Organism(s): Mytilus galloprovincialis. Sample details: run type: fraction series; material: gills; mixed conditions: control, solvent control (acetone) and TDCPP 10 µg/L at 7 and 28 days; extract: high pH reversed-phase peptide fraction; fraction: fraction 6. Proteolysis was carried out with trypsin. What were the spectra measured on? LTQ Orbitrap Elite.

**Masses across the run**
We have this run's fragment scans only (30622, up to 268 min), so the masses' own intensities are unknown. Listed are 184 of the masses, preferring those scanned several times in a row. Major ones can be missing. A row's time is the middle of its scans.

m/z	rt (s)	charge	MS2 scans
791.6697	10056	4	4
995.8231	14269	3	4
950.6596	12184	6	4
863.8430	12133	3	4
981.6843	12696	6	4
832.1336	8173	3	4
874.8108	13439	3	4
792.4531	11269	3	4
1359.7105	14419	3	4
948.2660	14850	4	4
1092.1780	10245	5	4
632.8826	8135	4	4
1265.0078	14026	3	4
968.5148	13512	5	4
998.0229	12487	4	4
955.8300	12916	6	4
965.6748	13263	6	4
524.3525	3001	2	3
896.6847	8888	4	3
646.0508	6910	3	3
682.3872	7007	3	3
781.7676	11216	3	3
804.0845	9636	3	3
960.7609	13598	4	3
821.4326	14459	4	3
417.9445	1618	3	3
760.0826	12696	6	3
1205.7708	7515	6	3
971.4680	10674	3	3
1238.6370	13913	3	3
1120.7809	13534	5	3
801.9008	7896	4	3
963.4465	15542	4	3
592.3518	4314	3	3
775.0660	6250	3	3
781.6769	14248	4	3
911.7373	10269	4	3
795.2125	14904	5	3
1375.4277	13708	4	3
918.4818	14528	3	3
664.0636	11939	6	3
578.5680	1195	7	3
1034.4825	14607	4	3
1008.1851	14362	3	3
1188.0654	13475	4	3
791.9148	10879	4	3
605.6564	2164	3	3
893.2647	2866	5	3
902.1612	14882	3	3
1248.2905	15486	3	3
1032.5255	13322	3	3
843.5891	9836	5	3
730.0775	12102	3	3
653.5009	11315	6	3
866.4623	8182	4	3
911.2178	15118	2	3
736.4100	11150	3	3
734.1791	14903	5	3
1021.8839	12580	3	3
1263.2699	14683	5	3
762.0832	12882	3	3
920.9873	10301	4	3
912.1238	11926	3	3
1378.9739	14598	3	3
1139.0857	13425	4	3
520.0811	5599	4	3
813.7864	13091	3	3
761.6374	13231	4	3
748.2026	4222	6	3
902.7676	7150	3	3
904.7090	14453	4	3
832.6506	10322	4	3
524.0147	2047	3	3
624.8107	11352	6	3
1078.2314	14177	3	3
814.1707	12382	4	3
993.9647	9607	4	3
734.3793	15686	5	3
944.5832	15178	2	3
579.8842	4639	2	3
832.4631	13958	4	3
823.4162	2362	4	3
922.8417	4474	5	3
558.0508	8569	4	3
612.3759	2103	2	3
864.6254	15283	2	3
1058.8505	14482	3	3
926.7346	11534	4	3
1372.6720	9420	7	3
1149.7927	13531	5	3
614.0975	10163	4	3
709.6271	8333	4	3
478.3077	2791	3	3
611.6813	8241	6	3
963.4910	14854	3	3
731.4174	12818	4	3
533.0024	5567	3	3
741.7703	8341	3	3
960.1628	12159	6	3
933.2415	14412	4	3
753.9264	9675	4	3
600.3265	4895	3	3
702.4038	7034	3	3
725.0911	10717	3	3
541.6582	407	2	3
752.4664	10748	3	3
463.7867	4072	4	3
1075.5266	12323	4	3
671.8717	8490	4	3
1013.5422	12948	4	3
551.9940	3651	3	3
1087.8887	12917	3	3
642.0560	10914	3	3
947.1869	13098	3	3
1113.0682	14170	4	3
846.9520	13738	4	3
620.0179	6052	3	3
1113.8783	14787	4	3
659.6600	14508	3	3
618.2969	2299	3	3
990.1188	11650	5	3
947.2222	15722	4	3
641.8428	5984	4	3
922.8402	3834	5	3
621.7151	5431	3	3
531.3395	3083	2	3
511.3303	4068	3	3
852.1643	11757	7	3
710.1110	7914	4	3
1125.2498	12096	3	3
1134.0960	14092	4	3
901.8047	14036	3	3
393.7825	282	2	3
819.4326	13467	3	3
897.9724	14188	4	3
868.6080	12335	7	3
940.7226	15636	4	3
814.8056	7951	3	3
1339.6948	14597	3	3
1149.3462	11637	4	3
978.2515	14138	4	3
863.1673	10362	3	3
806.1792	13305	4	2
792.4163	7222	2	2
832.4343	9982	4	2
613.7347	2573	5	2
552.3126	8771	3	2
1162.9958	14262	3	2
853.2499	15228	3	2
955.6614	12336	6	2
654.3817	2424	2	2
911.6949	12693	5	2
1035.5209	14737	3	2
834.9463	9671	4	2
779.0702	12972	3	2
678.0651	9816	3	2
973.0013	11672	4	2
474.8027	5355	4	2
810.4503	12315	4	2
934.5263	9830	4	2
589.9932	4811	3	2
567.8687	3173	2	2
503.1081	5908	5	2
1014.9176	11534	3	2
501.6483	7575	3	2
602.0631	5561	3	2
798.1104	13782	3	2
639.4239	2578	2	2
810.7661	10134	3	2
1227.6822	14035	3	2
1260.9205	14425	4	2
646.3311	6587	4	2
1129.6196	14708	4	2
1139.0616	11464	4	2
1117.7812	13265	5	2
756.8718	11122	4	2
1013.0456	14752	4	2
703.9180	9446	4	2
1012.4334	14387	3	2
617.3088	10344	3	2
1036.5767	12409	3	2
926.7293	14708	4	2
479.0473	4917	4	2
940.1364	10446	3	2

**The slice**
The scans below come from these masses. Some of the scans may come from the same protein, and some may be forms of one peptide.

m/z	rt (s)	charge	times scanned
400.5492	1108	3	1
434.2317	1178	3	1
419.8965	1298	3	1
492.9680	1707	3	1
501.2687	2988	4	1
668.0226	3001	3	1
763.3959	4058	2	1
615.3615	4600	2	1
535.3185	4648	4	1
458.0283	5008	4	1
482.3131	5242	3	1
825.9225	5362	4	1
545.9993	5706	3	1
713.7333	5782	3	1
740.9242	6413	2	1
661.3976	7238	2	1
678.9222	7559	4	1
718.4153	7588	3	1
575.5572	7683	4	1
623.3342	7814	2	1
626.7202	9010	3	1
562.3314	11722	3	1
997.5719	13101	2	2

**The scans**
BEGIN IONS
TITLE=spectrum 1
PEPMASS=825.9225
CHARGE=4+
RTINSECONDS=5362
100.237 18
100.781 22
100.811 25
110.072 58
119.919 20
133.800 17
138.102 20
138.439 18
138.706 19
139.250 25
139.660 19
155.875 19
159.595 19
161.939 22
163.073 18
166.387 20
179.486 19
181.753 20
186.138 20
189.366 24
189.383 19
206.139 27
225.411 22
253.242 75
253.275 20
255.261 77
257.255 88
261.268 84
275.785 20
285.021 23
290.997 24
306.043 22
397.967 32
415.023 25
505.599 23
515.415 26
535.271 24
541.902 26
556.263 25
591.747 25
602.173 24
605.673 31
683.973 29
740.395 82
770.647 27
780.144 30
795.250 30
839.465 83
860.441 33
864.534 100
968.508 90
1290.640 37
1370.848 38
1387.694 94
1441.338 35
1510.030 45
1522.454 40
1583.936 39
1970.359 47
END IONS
Suggested sequence: [TMT6plex]-K[TMT6plex]YGGPPPGQDESNQPGAGHEVFC[Carbamidomethyl]GK[TMT6plex]
Conf.: 90%
From: Heterogeneous nuclear ribonucleoprotein R (MGAL_10B033442, A0A8B6EPK5)
Assignments: 110.072 [H immonium], 740.395 [y4], 839.465 [y5], 864.534 [b4], 968.508 [y6], 1290.640 [y10], 1387.694 [y11]

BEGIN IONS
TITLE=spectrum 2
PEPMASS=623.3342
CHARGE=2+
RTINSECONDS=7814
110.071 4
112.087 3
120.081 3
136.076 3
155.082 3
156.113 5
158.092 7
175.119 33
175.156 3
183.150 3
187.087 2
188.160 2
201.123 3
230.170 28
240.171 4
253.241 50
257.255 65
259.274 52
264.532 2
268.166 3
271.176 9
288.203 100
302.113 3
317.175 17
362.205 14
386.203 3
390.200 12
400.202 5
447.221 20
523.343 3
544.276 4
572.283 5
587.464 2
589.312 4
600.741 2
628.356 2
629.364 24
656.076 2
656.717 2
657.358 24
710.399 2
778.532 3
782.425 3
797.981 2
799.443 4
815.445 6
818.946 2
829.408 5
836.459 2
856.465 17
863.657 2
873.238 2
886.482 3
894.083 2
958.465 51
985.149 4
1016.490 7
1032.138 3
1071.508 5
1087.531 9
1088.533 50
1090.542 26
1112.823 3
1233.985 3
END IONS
Suggested sequence: [TMT6plex]-C[Carbamidomethyl]GPIWDLR
Conf.: 99%
From: Heterogeneous nuclear ribonucleoprotein R (MGAL_10B033442, A0A8B6EPK5)
Assignments: 112.087 [R-NH3 immonium], 155.082 [internal-GP], 158.092 [y1-NH3], 175.119 [y1], 230.170 [tag ion], 268.166 [internal-GPI], 271.176 [y2-NH3], 288.203 [y2], 302.113 [internal-WD], 362.205 [a1], 386.203 [y3-NH3], 390.200 [b1], 447.221 [b2], 544.276 [b3], 572.283 [y4-NH3], 589.312 [y4], 629.364 [a4], 657.358 [b4], 782.425 [y6-NH3], 799.443 [y6], 856.465 [y7], 958.465 [b6]

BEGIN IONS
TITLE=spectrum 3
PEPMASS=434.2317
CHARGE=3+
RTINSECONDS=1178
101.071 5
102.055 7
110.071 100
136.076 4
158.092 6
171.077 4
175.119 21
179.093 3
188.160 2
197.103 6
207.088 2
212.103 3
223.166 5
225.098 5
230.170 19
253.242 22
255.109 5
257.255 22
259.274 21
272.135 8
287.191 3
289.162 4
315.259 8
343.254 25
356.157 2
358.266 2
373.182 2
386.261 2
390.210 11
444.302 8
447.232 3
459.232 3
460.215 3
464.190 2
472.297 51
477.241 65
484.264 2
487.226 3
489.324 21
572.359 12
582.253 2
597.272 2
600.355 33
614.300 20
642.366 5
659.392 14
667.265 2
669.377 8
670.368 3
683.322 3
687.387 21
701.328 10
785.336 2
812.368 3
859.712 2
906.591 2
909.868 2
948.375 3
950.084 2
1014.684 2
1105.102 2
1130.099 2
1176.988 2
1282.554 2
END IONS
Suggested sequence: [TMT6plex]-LEQSHSTNR
Conf.: 99%
From: Outer dense fiber protein 2 (MGAL_10B014479, A0A8B6FSY5)
Assignments: 101.071 [Q immonium], 102.055 [E immonium], 110.071 [H immonium], 158.092 [y1-NH3], 175.119 [y1], 197.103 [internal-SH-CO], 207.088 [internal-SH-H2O], 225.098 [internal-SH], 230.170 [tag ion], 272.135 [y2-NH3], 289.162 [y2], 315.259 [a1], 343.254 [b1], 373.182 [y3-NH3], 390.210 [y3], 444.302 [a2], 459.232 [y4-H2O], 460.215 [y4-NH3], 472.297 [b2], 477.241 [y4], 572.359 [a3], 597.272 [y5-NH3], 600.355 [b3], 614.300 [y5], 659.392 [a4], 669.377 [b4-H2O], 683.322 [y6-H2O], 687.387 [b4], 701.328 [y6], 812.368 [y7-NH3]

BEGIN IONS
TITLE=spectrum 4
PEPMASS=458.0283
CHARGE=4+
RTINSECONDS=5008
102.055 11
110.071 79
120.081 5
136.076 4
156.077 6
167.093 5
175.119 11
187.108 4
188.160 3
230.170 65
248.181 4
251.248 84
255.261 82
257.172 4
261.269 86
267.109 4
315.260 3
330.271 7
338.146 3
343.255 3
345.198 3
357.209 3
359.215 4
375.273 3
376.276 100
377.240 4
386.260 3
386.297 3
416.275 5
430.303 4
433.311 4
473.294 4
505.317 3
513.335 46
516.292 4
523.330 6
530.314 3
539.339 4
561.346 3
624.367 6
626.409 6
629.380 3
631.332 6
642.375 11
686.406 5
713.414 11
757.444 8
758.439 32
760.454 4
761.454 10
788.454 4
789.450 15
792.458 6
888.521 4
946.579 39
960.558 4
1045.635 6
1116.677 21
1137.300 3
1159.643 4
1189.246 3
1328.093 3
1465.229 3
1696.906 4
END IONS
Suggested sequence: [TMT6plex]-K[TMT6plex]MLDVAAEHK[TMT6plex]
Conf.: 99%
From: Kinesin-like protein 6 (MGAL_10B076304, A0A8B6FW02)
Assignments: 102.055 [E immonium], 110.071 [H immonium], 230.170 [tag ion], 257.172 [y2^2+], 338.146 [internal-AEH], 357.209 [y4^2+], 376.276 [y1], 416.275 [b3^2+], 513.335 [y2], 523.330 [b5^2+], 624.367 [y3-H2O], 642.375 [y3], 713.414 [y4], 946.579 [b4], 1045.635 [b5], 1116.677 [b6]

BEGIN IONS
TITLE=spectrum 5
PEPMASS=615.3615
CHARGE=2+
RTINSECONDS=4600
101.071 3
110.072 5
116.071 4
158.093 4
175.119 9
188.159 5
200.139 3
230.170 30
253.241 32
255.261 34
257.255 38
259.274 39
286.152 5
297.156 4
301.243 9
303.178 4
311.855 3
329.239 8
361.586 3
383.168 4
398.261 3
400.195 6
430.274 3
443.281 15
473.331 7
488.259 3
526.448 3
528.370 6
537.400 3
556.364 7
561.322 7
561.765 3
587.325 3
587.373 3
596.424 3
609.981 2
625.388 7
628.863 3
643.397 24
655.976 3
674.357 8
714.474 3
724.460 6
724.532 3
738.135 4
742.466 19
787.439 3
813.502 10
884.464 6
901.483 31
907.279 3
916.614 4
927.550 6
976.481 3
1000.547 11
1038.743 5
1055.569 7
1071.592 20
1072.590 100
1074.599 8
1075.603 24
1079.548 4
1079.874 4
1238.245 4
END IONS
Suggested sequence: [TMT6plex]-VNISVANQR
Conf.: 99%
From: Heterogeneous nuclear ribonucleoprotein R (MGAL_10B033442, A0A8B6EPK5)
Assignments: 101.071 [Q immonium], 158.093 [y1-NH3], 175.119 [y1], 230.170 [tag ion], 286.152 [y2-NH3], 301.243 [a1], 303.178 [y2], 329.239 [b1], 400.195 [y3-NH3], 443.281 [b2], 488.259 [y4], 528.370 [a3], 556.364 [b3], 587.325 [y5], 625.388 [b4-H2O], 643.397 [b4], 674.357 [y6], 714.474 [a5], 724.460 [b5-H2O], 742.466 [b5], 787.439 [y7], 813.502 [b6], 884.464 [y8-NH3], 901.483 [y8], 927.550 [b7]

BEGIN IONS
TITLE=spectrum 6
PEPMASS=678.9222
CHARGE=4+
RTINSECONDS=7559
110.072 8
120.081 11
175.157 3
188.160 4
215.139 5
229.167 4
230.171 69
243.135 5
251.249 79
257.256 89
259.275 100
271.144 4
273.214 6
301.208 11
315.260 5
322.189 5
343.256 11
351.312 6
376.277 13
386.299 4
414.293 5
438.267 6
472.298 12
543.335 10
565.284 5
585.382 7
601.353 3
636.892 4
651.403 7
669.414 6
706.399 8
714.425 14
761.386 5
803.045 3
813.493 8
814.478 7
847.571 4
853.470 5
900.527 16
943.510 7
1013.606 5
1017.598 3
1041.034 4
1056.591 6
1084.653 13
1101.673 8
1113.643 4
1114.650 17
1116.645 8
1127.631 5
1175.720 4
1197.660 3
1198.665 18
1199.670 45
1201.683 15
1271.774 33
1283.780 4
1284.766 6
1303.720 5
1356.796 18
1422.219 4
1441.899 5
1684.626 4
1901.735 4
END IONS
Suggested sequence: [TMT6plex]-LEIEVSLAK[TMT6plex]PPTENK[TMT6plex]K[TMT6plex]
Conf.: 99%
From: Heterogeneous nuclear ribonucleoprotein R (MGAL_10B033442, A0A8B6EPK5)
Assignments: 230.171 [tag ion], 315.260 [a1], 343.256 [b1], 376.277 [y1], 472.298 [b2], 585.382 [b3], 714.425 [b4], 813.493 [b5], 847.571 [y3], 900.527 [b6], 1013.606 [b7], 1084.653 [b8], 1271.774 [y7], 1441.899 [b9]

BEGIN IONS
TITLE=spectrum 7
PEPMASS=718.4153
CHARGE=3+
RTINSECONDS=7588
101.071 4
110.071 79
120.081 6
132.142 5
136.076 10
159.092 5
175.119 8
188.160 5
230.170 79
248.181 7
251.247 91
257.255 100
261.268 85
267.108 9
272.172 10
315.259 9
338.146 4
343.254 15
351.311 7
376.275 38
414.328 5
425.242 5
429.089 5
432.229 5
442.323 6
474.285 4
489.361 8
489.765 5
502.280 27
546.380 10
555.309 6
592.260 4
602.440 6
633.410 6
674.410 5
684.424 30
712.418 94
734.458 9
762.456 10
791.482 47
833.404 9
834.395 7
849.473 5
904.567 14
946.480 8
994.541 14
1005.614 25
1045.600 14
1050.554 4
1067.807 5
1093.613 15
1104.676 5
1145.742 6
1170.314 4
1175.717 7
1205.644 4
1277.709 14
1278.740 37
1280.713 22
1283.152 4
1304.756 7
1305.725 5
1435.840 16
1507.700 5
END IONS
Suggested sequence: [TMT6plex]-GNTPLHEAVTLGTSGLK[TMT6plex]
Conf.: 99%
From: GH29D-like beta-sandwich domain-containing protein (MGAL_10B052895, A0A8B6BV77)
Assignments: 110.071 [H immonium], 230.170 [tag ion], 338.146 [internal-HEA], 376.275 [y1], 425.242 [b6^2+], 474.285 [a3], 489.361 [y2], 489.765 [b7^2+], 502.280 [b3], 546.380 [y3], 633.410 [y4], 684.424 [a5], 712.418 [b5], 734.458 [y5], 791.482 [y6], 849.473 [b6], 904.567 [y7], 1005.614 [y8], 1104.676 [y9], 1175.717 [y10], 1304.756 [y11]

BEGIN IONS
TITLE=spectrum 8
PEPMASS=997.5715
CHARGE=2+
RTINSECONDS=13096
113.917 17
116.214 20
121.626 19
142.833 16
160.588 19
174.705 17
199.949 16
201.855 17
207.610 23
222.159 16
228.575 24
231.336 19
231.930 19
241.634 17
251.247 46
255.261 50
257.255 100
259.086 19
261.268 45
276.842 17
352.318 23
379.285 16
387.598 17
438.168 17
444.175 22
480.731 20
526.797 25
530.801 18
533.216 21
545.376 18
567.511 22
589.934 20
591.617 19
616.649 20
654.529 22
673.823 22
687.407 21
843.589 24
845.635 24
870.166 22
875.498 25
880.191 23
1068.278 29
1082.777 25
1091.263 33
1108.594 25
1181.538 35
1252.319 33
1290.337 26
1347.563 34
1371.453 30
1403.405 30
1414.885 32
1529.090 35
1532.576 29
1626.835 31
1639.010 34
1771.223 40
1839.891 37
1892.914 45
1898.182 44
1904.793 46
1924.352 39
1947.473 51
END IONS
Suggested sequence: no reliable match

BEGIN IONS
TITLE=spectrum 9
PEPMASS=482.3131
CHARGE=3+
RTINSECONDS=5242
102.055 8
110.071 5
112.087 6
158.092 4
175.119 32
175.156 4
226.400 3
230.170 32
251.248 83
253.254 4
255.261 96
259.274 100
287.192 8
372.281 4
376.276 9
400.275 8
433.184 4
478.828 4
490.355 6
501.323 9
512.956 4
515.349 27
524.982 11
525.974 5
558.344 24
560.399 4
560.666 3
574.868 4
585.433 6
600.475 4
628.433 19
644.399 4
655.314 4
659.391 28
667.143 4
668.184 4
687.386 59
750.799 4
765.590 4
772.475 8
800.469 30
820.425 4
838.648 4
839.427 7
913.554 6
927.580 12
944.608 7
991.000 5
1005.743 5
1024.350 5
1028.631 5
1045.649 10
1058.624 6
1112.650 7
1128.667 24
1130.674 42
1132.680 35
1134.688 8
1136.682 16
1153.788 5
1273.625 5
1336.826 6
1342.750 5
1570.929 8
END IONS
Suggested sequence: [TMT6plex]-GLTGEIIK[TMT6plex]R
Conf.: 99%
From: Nucleoside diphosphate kinase (MGAL_10B040864, A0A8B6EKU7)
Assignments: 102.055 [E immonium], 112.087 [R-NH3 immonium], 158.092 [y1-NH3], 175.119 [y1], 230.170 [tag ion], 287.192 [b1], 372.281 [a2], 400.275 [b2], 501.323 [b3], 515.349 [y2-NH3], 558.344 [b4], 628.433 [y3-NH3], 659.391 [a5], 687.386 [b5], 772.475 [a6], 800.469 [b6], 913.554 [b7], 927.580 [y6-NH3], 944.608 [y6], 1028.631 [y7-NH3], 1045.649 [y7]

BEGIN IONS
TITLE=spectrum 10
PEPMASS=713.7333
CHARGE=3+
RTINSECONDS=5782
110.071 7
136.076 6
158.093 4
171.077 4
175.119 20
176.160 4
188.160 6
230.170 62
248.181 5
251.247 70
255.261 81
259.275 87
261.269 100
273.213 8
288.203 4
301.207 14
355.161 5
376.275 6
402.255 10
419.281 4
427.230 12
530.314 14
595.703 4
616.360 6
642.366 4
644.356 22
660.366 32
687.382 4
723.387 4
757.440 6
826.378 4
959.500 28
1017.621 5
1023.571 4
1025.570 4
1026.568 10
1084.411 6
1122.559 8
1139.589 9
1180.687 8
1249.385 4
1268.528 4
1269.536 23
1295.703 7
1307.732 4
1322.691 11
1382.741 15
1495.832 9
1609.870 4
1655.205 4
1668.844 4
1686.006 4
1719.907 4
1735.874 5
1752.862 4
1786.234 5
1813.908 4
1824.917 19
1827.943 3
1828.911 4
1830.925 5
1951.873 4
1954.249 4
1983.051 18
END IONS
Suggested sequence: [TMT6plex]-ATQNLSDYK[TMT6plex]PSSTLR
Conf.: 99%
From: Uncharacterized protein (MGAL_10B052451, A0A8B6DZW1)
Assignments: 136.076 [Y immonium], 158.093 [y1-NH3], 175.119 [y1], 230.170 [tag ion], 273.213 [a1], 288.203 [y2], 301.207 [b1], 402.255 [b2], 530.314 [b3], 616.360 [a4], 644.356 [b4], 660.366 [y6], 723.387 [internal-SDYK[TMT6plex]], 757.440 [b5], 959.500 [b7], 1017.621 [y7], 1122.559 [b8], 1180.687 [y8], 1295.703 [y9], 1382.741 [y10], 1495.832 [y11], 1609.870 [y12], 1719.907 [y13-H2O]

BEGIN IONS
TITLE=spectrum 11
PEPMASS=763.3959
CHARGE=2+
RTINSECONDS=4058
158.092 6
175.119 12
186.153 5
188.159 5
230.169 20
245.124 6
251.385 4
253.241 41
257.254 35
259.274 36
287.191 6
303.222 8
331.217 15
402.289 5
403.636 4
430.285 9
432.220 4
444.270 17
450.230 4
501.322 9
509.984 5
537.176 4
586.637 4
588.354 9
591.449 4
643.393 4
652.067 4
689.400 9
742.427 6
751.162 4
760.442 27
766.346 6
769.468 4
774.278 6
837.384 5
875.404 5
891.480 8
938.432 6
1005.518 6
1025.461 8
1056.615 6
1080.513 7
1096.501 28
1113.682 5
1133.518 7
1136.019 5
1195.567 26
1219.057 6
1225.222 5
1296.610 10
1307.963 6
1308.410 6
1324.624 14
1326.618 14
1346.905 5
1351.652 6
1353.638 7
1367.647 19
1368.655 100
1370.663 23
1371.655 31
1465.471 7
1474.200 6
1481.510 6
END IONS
Suggested sequence: [TMT6plex]-TVASTAMNATSSR
Conf.: 99%
From: Kinesin-like protein 6 (MGAL_10B076304, A0A8B6FW02)
Assignments: 158.092 [y1-NH3], 175.119 [y1], 230.169 [tag ion], 245.124 [y2-NH3], 303.222 [a1], 331.217 [b1], 402.289 [a2], 430.285 [b2], 432.220 [y4-H2O], 450.230 [y4], 501.322 [b3], 588.354 [b4], 689.400 [b5], 742.427 [b6-H2O], 760.442 [b6], 766.346 [y7], 837.384 [y8], 891.480 [b7], 938.432 [y9], 1005.518 [b8], 1025.461 [y10], 1096.501 [y11], 1195.567 [y12], 1351.652 [b12]

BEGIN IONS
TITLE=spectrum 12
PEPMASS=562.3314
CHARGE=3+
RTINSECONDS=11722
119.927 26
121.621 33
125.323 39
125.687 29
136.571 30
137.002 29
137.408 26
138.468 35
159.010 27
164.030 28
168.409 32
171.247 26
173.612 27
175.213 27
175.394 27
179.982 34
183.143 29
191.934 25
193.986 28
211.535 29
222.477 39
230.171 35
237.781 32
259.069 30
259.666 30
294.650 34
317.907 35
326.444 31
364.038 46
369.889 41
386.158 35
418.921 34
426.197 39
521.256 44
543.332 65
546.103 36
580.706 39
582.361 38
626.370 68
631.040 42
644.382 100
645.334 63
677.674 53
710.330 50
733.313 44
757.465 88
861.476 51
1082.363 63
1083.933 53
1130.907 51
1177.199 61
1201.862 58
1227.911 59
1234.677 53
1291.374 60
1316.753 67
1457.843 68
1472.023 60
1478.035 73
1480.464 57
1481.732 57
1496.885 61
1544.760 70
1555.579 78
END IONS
Suggested sequence: [TMT6plex]-VVDTLLGLGADINR
Conf.: 60%
From: GH29D-like beta-sandwich domain-containing protein (MGAL_10B052895, A0A8B6BV77), if the peptide is right
Assignments: 136.571 [y2-NH3^2+], 230.171 [tag ion], 543.332 [b3], 626.370 [b4-H2O], 644.382 [b4], 645.334 [y6], 757.465 [b5]

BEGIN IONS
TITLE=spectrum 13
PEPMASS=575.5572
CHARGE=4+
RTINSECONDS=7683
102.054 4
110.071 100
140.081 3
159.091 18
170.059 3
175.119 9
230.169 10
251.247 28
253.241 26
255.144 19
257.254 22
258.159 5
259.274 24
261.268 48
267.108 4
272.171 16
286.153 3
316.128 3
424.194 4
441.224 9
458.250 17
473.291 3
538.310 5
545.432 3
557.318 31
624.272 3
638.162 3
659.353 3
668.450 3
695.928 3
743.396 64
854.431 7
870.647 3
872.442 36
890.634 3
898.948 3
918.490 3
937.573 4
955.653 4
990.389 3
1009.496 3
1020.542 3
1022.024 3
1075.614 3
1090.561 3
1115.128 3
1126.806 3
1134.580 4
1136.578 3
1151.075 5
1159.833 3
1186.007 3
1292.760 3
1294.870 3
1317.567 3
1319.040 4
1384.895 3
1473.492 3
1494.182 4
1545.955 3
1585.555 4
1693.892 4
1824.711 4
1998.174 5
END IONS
Suggested sequence: [TMT6plex]-MK[TMT6plex]DLETNHEWVWPR
Conf.: 99%
From: Kinesin-like protein 6 (MGAL_10B076304, A0A8B6FW02)
Assignments: 102.054 [E immonium], 110.071 [H immonium], 159.091 [W immonium], 175.119 [y1], 230.169 [tag ion], 255.144 [y2-NH3], 258.159 [internal-WV-CO], 267.108 [internal-HE], 272.171 [y2], 286.153 [internal-WV], 316.128 [internal-EW], 441.224 [y3-NH3], 458.250 [y3], 473.291 [internal-K[TMT6plex]D], 538.310 [b5^2+], 557.318 [y4], 743.396 [y5], 854.431 [y6-H2O], 872.442 [y6], 1009.496 [y7], 1075.614 [b5]

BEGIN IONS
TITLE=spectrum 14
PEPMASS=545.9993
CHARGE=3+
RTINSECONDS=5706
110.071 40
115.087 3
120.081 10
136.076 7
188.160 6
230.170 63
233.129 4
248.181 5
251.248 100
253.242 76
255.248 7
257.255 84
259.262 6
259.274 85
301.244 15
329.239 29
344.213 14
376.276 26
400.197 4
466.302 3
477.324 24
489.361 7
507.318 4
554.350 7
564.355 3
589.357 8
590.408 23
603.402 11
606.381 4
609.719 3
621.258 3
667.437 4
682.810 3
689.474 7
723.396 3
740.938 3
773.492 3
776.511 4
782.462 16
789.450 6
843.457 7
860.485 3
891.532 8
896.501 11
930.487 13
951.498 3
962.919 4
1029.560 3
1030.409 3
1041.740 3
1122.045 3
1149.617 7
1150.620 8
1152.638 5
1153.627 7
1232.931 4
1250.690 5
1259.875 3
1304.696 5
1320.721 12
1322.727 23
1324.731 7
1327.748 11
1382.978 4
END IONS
Suggested sequence: [TMT6plex]-VPYRDSVLTK[TMT6plex]
Conf.: 99%
From: Kinesin-like protein 6 (MGAL_10B076304, A0A8B6FW02)
Assignments: 136.076 [Y immonium], 230.170 [tag ion], 301.244 [a1], 329.239 [b1], 376.276 [y1], 477.324 [y2], 589.357 [b3], 590.408 [y3], 689.474 [y4], 776.511 [y5], 843.457 [b5-NH3], 860.485 [b5], 891.532 [y6], 930.487 [b6-NH3], 1029.560 [b7-NH3]

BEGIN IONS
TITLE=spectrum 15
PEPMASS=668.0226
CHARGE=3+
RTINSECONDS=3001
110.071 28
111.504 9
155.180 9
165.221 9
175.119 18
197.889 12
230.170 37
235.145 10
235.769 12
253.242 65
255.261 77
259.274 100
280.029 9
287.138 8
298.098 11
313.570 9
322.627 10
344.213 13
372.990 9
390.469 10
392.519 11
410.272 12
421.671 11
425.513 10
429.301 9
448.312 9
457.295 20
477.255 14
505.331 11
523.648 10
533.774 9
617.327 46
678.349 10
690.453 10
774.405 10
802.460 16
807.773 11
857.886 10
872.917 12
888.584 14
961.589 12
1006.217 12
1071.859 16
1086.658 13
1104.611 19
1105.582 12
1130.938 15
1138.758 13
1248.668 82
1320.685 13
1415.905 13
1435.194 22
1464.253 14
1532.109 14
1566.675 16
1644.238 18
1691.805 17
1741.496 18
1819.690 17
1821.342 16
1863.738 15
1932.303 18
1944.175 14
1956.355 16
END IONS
Suggested sequence: [TMT6plex]-NIC[Carbamidomethyl]HGSDAVESAK[TMT6plex]R
Conf.: 99%
From: Nucleoside diphosphate kinase (MGAL_10B040864, A0A8B6EKU7)
Assignments: 110.071 [H immonium], 175.119 [y1], 230.170 [tag ion], 344.213 [b1], 429.301 [a2], 457.295 [b2], 617.327 [b3], 690.453 [y4], 802.460 [y5-NH3], 1104.611 [y8], 1248.668 [y10]

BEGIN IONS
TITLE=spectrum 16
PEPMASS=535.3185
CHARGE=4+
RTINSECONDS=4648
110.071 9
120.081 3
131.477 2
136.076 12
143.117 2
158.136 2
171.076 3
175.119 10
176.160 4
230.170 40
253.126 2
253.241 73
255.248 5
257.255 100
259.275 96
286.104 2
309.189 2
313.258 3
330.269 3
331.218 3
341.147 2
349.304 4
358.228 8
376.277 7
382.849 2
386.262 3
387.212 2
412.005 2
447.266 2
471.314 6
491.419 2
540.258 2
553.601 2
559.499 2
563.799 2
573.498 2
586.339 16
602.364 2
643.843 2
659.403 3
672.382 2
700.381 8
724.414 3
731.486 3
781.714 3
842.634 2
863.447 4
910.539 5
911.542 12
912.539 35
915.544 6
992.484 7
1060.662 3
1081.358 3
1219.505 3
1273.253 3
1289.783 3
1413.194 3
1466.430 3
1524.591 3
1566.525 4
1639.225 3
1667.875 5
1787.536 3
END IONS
Suggested sequence: [TMT6plex]-QLDNYEIK[TMT6plex]SGK[TMT6plex]R
Conf.: 90%
From: Heterogeneous nuclear ribonucleoprotein R (MGAL_10B033442, A0A8B6EPK5)
Assignments: 136.076 [Y immonium], 175.119 [y1], 230.170 [tag ion], 358.228 [b1], 471.314 [b2], 586.339 [b3], 659.403 [y4-NH3], 672.382 [a4], 700.381 [b4], 863.447 [b5], 992.484 [b6]

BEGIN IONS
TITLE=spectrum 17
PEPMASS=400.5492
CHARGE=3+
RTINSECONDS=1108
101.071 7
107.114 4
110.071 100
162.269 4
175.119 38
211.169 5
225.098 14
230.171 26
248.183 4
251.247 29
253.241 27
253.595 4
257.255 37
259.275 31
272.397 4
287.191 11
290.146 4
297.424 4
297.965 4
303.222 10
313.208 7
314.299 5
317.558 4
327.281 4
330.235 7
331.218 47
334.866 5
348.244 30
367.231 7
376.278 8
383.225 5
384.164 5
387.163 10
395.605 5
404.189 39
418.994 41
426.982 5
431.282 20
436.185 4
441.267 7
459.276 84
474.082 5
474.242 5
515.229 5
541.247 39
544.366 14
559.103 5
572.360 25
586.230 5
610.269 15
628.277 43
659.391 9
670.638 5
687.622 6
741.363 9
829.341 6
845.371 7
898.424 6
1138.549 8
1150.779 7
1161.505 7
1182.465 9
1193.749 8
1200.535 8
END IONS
Suggested sequence: [TMT6plex]-TQLSHNDR
Conf.: 99%
From: Kinesin-like protein 6 (MGAL_10B076304, A0A8B6FW02)
Assignments: 101.071 [Q immonium], 110.071 [H immonium], 175.119 [y1], 225.098 [internal-SH], 230.171 [tag ion], 290.146 [y2], 303.222 [a1], 331.218 [b1], 387.163 [y3-NH3], 404.189 [y3], 431.282 [a2], 441.267 [b2-H2O], 459.276 [b2], 541.247 [y4], 544.366 [a3], 572.360 [b3], 610.269 [y5-H2O], 628.277 [y5], 659.391 [b4], 741.363 [y6]

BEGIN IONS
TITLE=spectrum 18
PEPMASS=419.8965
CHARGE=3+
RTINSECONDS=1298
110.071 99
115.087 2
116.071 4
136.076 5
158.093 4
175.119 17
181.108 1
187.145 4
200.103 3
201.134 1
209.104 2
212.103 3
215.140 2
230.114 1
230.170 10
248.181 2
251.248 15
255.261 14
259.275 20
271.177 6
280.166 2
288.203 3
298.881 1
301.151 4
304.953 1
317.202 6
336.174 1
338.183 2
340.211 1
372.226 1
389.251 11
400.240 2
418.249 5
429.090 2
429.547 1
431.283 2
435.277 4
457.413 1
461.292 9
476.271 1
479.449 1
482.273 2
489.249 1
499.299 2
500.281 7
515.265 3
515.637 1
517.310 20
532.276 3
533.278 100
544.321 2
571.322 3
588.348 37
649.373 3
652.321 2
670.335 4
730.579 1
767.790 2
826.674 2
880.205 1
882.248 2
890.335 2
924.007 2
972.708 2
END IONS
Suggested sequence: [TMT6plex]-STDHAQTLR
Conf.: 99%
From: VWFA domain-containing protein (MGAL_10B016145, A0A8B6BU85)
Assignments: 110.071 [H immonium], 158.093 [y1-NH3], 175.119 [y1], 181.108 [internal-HA-CO], 187.145 [internal-TL-CO], 200.103 [internal-AQ], 209.104 [internal-HA], 212.103 [internal-QT-H2O], 215.140 [internal-TL], 230.114 [internal-QT], 230.170 [tag ion], 271.177 [y2-NH3], 288.203 [y2], 301.151 [internal-AQT], 317.202 [b1], 372.226 [y3-NH3], 389.251 [y3], 400.240 [b2-H2O], 418.249 [b2], 499.299 [y4-H2O], 500.281 [y4-NH3], 515.265 [b3-H2O], 517.310 [y4], 533.278 [b3], 571.322 [y5-NH3], 588.348 [y5], 652.321 [b4-H2O], 670.335 [b4]

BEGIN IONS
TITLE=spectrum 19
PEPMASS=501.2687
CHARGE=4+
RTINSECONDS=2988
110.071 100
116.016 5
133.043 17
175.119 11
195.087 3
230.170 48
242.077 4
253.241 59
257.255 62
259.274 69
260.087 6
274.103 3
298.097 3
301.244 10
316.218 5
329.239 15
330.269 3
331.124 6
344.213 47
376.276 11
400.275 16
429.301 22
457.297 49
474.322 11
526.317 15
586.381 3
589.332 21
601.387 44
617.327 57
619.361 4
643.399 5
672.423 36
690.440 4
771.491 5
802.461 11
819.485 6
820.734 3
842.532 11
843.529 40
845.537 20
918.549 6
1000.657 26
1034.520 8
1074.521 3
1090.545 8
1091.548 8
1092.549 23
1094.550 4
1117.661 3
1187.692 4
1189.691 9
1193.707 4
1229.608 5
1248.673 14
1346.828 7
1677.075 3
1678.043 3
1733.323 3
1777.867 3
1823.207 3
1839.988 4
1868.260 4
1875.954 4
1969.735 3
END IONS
Same neutral mass as scan 15, in a different charge state and at about the same time. Recurring here: that scan's b1, b2, b3, y1, y4 and y10.
Suggested sequence: [TMT6plex]-NIC[Carbamidomethyl]HGSDAVESAK[TMT6plex]R
Conf.: 99%
From: Nucleoside diphosphate kinase (MGAL_10B040864, A0A8B6EKU7)
Assignments: 110.071 [H immonium], 133.043 [C(cam) immonium], 175.119 [y1], 230.170 [tag ion], 242.077 [internal-GSD-H2O], 260.087 [internal-GSD], 274.103 [internal-SDA], 316.218 [a1], 331.124 [internal-GSDA], 344.213 [b1], 429.301 [a2], 457.297 [b2], 586.381 [y3-NH3], 589.332 [a3], 617.327 [b3], 690.440 [y4], 802.461 [y5-NH3], 819.485 [y5], 918.549 [y6], 1248.673 [y10]

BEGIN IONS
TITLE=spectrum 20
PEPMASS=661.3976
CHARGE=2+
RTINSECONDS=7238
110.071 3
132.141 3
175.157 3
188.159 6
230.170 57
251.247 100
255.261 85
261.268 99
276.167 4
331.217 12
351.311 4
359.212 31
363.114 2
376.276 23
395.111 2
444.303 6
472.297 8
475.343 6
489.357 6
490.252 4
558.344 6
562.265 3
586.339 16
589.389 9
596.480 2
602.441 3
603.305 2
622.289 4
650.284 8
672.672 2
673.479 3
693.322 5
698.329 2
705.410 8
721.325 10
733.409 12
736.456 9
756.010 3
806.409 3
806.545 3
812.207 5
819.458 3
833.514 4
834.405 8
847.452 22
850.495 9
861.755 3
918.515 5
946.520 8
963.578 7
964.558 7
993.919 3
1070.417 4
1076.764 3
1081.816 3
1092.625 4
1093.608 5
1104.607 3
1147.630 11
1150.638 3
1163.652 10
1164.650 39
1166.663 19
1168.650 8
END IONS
Suggested sequence: [TMT6plex]-ELNFNVK[TMT6plex]
Conf.: 99%
From: Kinesin-like protein 6 (MGAL_10B076304, A0A8B6FW02)
Assignments: 230.170 [tag ion], 331.217 [a1], 359.212 [b1], 376.276 [y1], 444.303 [a2], 472.297 [b2], 475.343 [y2], 558.344 [a3], 586.339 [b3], 589.389 [y3], 705.410 [a4], 733.409 [b4], 736.456 [y4], 819.458 [a5], 847.452 [b5], 850.495 [y5], 946.520 [b6], 963.578 [y6]
Likely co-fragmented peptide: [TMT6plex]-EMC[Carbamidomethyl]ALLK[TMT6plex]/2 at m/z 661.88, with 489.357 [y2], 490.252 [b2], 602.441 [y3], 650.284 [b3], 673.479 [y4], 721.325 [b4], 833.514 [y5], 834.405 [b5], 964.558 [y6]

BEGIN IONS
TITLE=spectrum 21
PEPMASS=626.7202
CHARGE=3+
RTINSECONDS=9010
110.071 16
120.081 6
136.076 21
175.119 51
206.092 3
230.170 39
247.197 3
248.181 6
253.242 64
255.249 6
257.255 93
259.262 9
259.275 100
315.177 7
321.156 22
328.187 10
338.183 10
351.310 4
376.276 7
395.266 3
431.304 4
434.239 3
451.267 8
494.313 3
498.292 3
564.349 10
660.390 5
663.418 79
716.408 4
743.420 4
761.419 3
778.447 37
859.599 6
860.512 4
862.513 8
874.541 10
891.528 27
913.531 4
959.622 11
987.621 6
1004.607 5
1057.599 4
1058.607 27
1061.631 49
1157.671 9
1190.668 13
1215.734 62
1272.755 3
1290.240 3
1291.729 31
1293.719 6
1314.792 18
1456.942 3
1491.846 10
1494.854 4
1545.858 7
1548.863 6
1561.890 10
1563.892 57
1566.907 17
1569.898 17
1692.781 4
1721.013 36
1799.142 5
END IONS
Suggested sequence: [TMT6plex]-K[TMT6plex]TEGLIDVIIYR
Conf.: 99%
From: Heterogeneous nuclear ribonucleoprotein R (MGAL_10B033442, A0A8B6EPK5)
Assignments: 136.076 [Y immonium], 175.119 [y1], 230.170 [tag ion], 321.156 [y2-NH3], 328.187 [internal-IDV], 338.183 [y2], 434.239 [y3-NH3], 451.267 [y3], 494.313 [b5^2+], 564.349 [y4], 663.418 [y5], 761.419 [y6-NH3], 778.447 [y6], 874.541 [b4], 891.528 [y7], 959.622 [a5], 987.621 [b5], 1004.607 [y8], 1061.631 [y9], 1190.668 [y10], 1215.734 [b7], 1291.729 [y11], 1314.792 [b8]

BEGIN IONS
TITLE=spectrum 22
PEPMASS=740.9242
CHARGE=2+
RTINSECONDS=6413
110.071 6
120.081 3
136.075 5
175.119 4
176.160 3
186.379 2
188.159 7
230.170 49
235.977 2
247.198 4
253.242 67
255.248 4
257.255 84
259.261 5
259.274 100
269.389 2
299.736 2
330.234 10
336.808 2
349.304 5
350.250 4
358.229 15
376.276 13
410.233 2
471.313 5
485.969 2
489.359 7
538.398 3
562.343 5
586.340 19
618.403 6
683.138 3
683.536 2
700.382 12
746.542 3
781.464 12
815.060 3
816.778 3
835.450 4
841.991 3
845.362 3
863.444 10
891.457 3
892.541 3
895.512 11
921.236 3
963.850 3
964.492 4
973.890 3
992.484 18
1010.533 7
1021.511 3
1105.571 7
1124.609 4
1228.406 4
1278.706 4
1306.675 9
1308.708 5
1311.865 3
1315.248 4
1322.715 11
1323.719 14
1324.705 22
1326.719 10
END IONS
Compared with scan 16, this peptide measures about 657.41 Da lighter. Recurring here: scan 16's b1, b2, b3, b4, b5 and b6.
Suggested sequence: [TMT6plex]-QLDNYEIK[TMT6plex]
Conf.: 99%
From: Heterogeneous nuclear ribonucleoprotein R (MGAL_10B033442, A0A8B6EPK5)
Assignments: 136.075 [Y immonium], 230.170 [tag ion], 330.234 [a1], 358.229 [b1], 376.276 [y1], 471.313 [b2], 489.359 [y2], 586.340 [b3], 618.403 [y3], 700.382 [b4], 781.464 [y4], 835.450 [a5], 863.444 [b5], 895.512 [y5], 964.492 [a6], 992.484 [b6], 1010.533 [y6], 1105.571 [b7]

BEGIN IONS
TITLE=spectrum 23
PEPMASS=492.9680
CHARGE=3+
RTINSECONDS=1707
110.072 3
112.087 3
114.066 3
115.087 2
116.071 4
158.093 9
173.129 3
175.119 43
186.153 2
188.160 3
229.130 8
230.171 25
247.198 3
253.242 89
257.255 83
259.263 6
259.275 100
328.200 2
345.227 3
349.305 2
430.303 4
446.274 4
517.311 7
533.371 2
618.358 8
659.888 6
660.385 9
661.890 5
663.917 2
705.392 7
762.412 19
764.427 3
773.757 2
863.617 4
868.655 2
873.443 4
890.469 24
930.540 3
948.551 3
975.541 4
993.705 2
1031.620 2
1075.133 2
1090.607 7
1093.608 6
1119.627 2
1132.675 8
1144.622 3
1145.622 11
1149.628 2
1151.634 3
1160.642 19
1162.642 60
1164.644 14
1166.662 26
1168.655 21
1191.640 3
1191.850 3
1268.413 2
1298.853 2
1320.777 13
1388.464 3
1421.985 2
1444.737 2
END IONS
Suggested sequence: [TMT6plex]-K[TMT6plex]QGSTATVAR
Conf.: 99%
From: Heterogeneous nuclear ribonucleoprotein R (MGAL_10B033442, A0A8B6EPK5)
Assignments: 112.087 [R-NH3 immonium], 158.093 [y1-NH3], 175.119 [y1], 229.130 [y2-NH3], 230.171 [tag ion], 328.200 [y3-NH3], 345.227 [y3], 446.274 [y4], 517.311 [y5], 618.358 [y6], 705.392 [y7], 762.412 [y8], 873.443 [y9-NH3], 890.469 [y9], 1031.620 [b6], 1132.675 [b7]

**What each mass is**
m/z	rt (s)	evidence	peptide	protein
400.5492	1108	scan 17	[TMT6plex]-TQLSHNDR	Kinesin-like protein 6 (A0A8B6FW02)
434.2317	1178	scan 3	[TMT6plex]-LEQSHSTNR	Outer dense fiber protein 2 (A0A8B6FSY5)
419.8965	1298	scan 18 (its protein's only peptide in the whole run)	[TMT6plex]-STDHAQTLR	VWFA domain-containing protein (A0A8B6BU85) (rests on one peptide)
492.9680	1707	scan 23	[TMT6plex]-K[TMT6plex]QGSTATVAR	Heterogeneous nuclear ribonucleoprotein R (A0A8B6EPK5)
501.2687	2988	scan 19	[TMT6plex]-NIC[Carbamidomethyl]HGSDAVESAK[TMT6plex]R	Nucleoside diphosphate kinase (A0A8B6EKU7)
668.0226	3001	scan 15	[TMT6plex]-NIC[Carbamidomethyl]HGSDAVESAK[TMT6plex]R	Nucleoside diphosphate kinase (A0A8B6EKU7)
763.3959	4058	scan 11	[TMT6plex]-TVASTAMNATSSR	Kinesin-like protein 6 (A0A8B6FW02)
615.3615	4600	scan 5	[TMT6plex]-VNISVANQR	Heterogeneous nuclear ribonucleoprotein R (A0A8B6EPK5)
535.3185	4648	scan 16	[TMT6plex]-QLDNYEIK[TMT6plex]SGK[TMT6plex]R	Heterogeneous nuclear ribonucleoprotein R (A0A8B6EPK5)
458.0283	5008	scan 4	[TMT6plex]-K[TMT6plex]MLDVAAEHK[TMT6plex]	Kinesin-like protein 6 (A0A8B6FW02)
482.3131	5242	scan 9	[TMT6plex]-GLTGEIIK[TMT6plex]R	Nucleoside diphosphate kinase (A0A8B6EKU7)
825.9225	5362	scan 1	[TMT6plex]-K[TMT6plex]YGGPPPGQDESNQPGAGHEVFC[Carbamidomethyl]GK[TMT6plex]	Heterogeneous nuclear ribonucleoprotein R (A0A8B6EPK5)
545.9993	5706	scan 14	[TMT6plex]-VPYRDSVLTK[TMT6plex]	Kinesin-like protein 6 (A0A8B6FW02)
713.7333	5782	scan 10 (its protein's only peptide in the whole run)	[TMT6plex]-ATQNLSDYK[TMT6plex]PSSTLR	Uncharacterized protein (A0A8B6DZW1) (rests on one peptide)
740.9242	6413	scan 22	[TMT6plex]-QLDNYEIK[TMT6plex]	Heterogeneous nuclear ribonucleoprotein R (A0A8B6EPK5)
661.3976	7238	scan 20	[TMT6plex]-ELNFNVK[TMT6plex]	Kinesin-like protein 6 (A0A8B6FW02)
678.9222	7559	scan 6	[TMT6plex]-LEIEVSLAK[TMT6plex]PPTENK[TMT6plex]K[TMT6plex]	Heterogeneous nuclear ribonucleoprotein R (A0A8B6EPK5)
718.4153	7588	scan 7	[TMT6plex]-GNTPLHEAVTLGTSGLK[TMT6plex]	GH29D-like beta-sandwich domain-containing protein (A0A8B6BV77)
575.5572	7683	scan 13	[TMT6plex]-MK[TMT6plex]DLETNHEWVWPR	Kinesin-like protein 6 (A0A8B6FW02)
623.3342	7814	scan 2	[TMT6plex]-C[Carbamidomethyl]GPIWDLR	Heterogeneous nuclear ribonucleoprotein R (A0A8B6EPK5)
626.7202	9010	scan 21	[TMT6plex]-K[TMT6plex]TEGLIDVIIYR	Heterogeneous nuclear ribonucleoprotein R (A0A8B6EPK5)
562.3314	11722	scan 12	[TMT6plex]-VVDTLLGLGADINR (uncertain)	GH29D-like beta-sandwich domain-containing protein (A0A8B6BV77), if the peptide is right
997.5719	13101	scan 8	unassigned	-

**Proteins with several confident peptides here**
- Scans 1, 2, 5, 6, 16, 21, 22 and 23: 8 peptides of Heterogeneous nuclear ribonucleoprotein R (MGAL_10B033442, A0A8B6EPK5). These scans cover residues 104-113, 139-163, 180-187, 217-228, 231-239, 261-272 and 395-410 of its 605 residues.
- Scans 4, 11, 13, 14, 17 and 20: 6 peptides of Kinesin-like protein 6 (MGAL_10B076304, A0A8B6FW02). These scans cover residues 190-202, 281-290, 515-522, 628-641, 749-755 and 892-901 of its 1037 residues.
- Scans 9, 15 and 19: 2 peptides of Nucleoside diphosphate kinase (MGAL_10B040864, A0A8B6EKU7). These scans cover residues 20-28 and 129-142 of its 166 residues.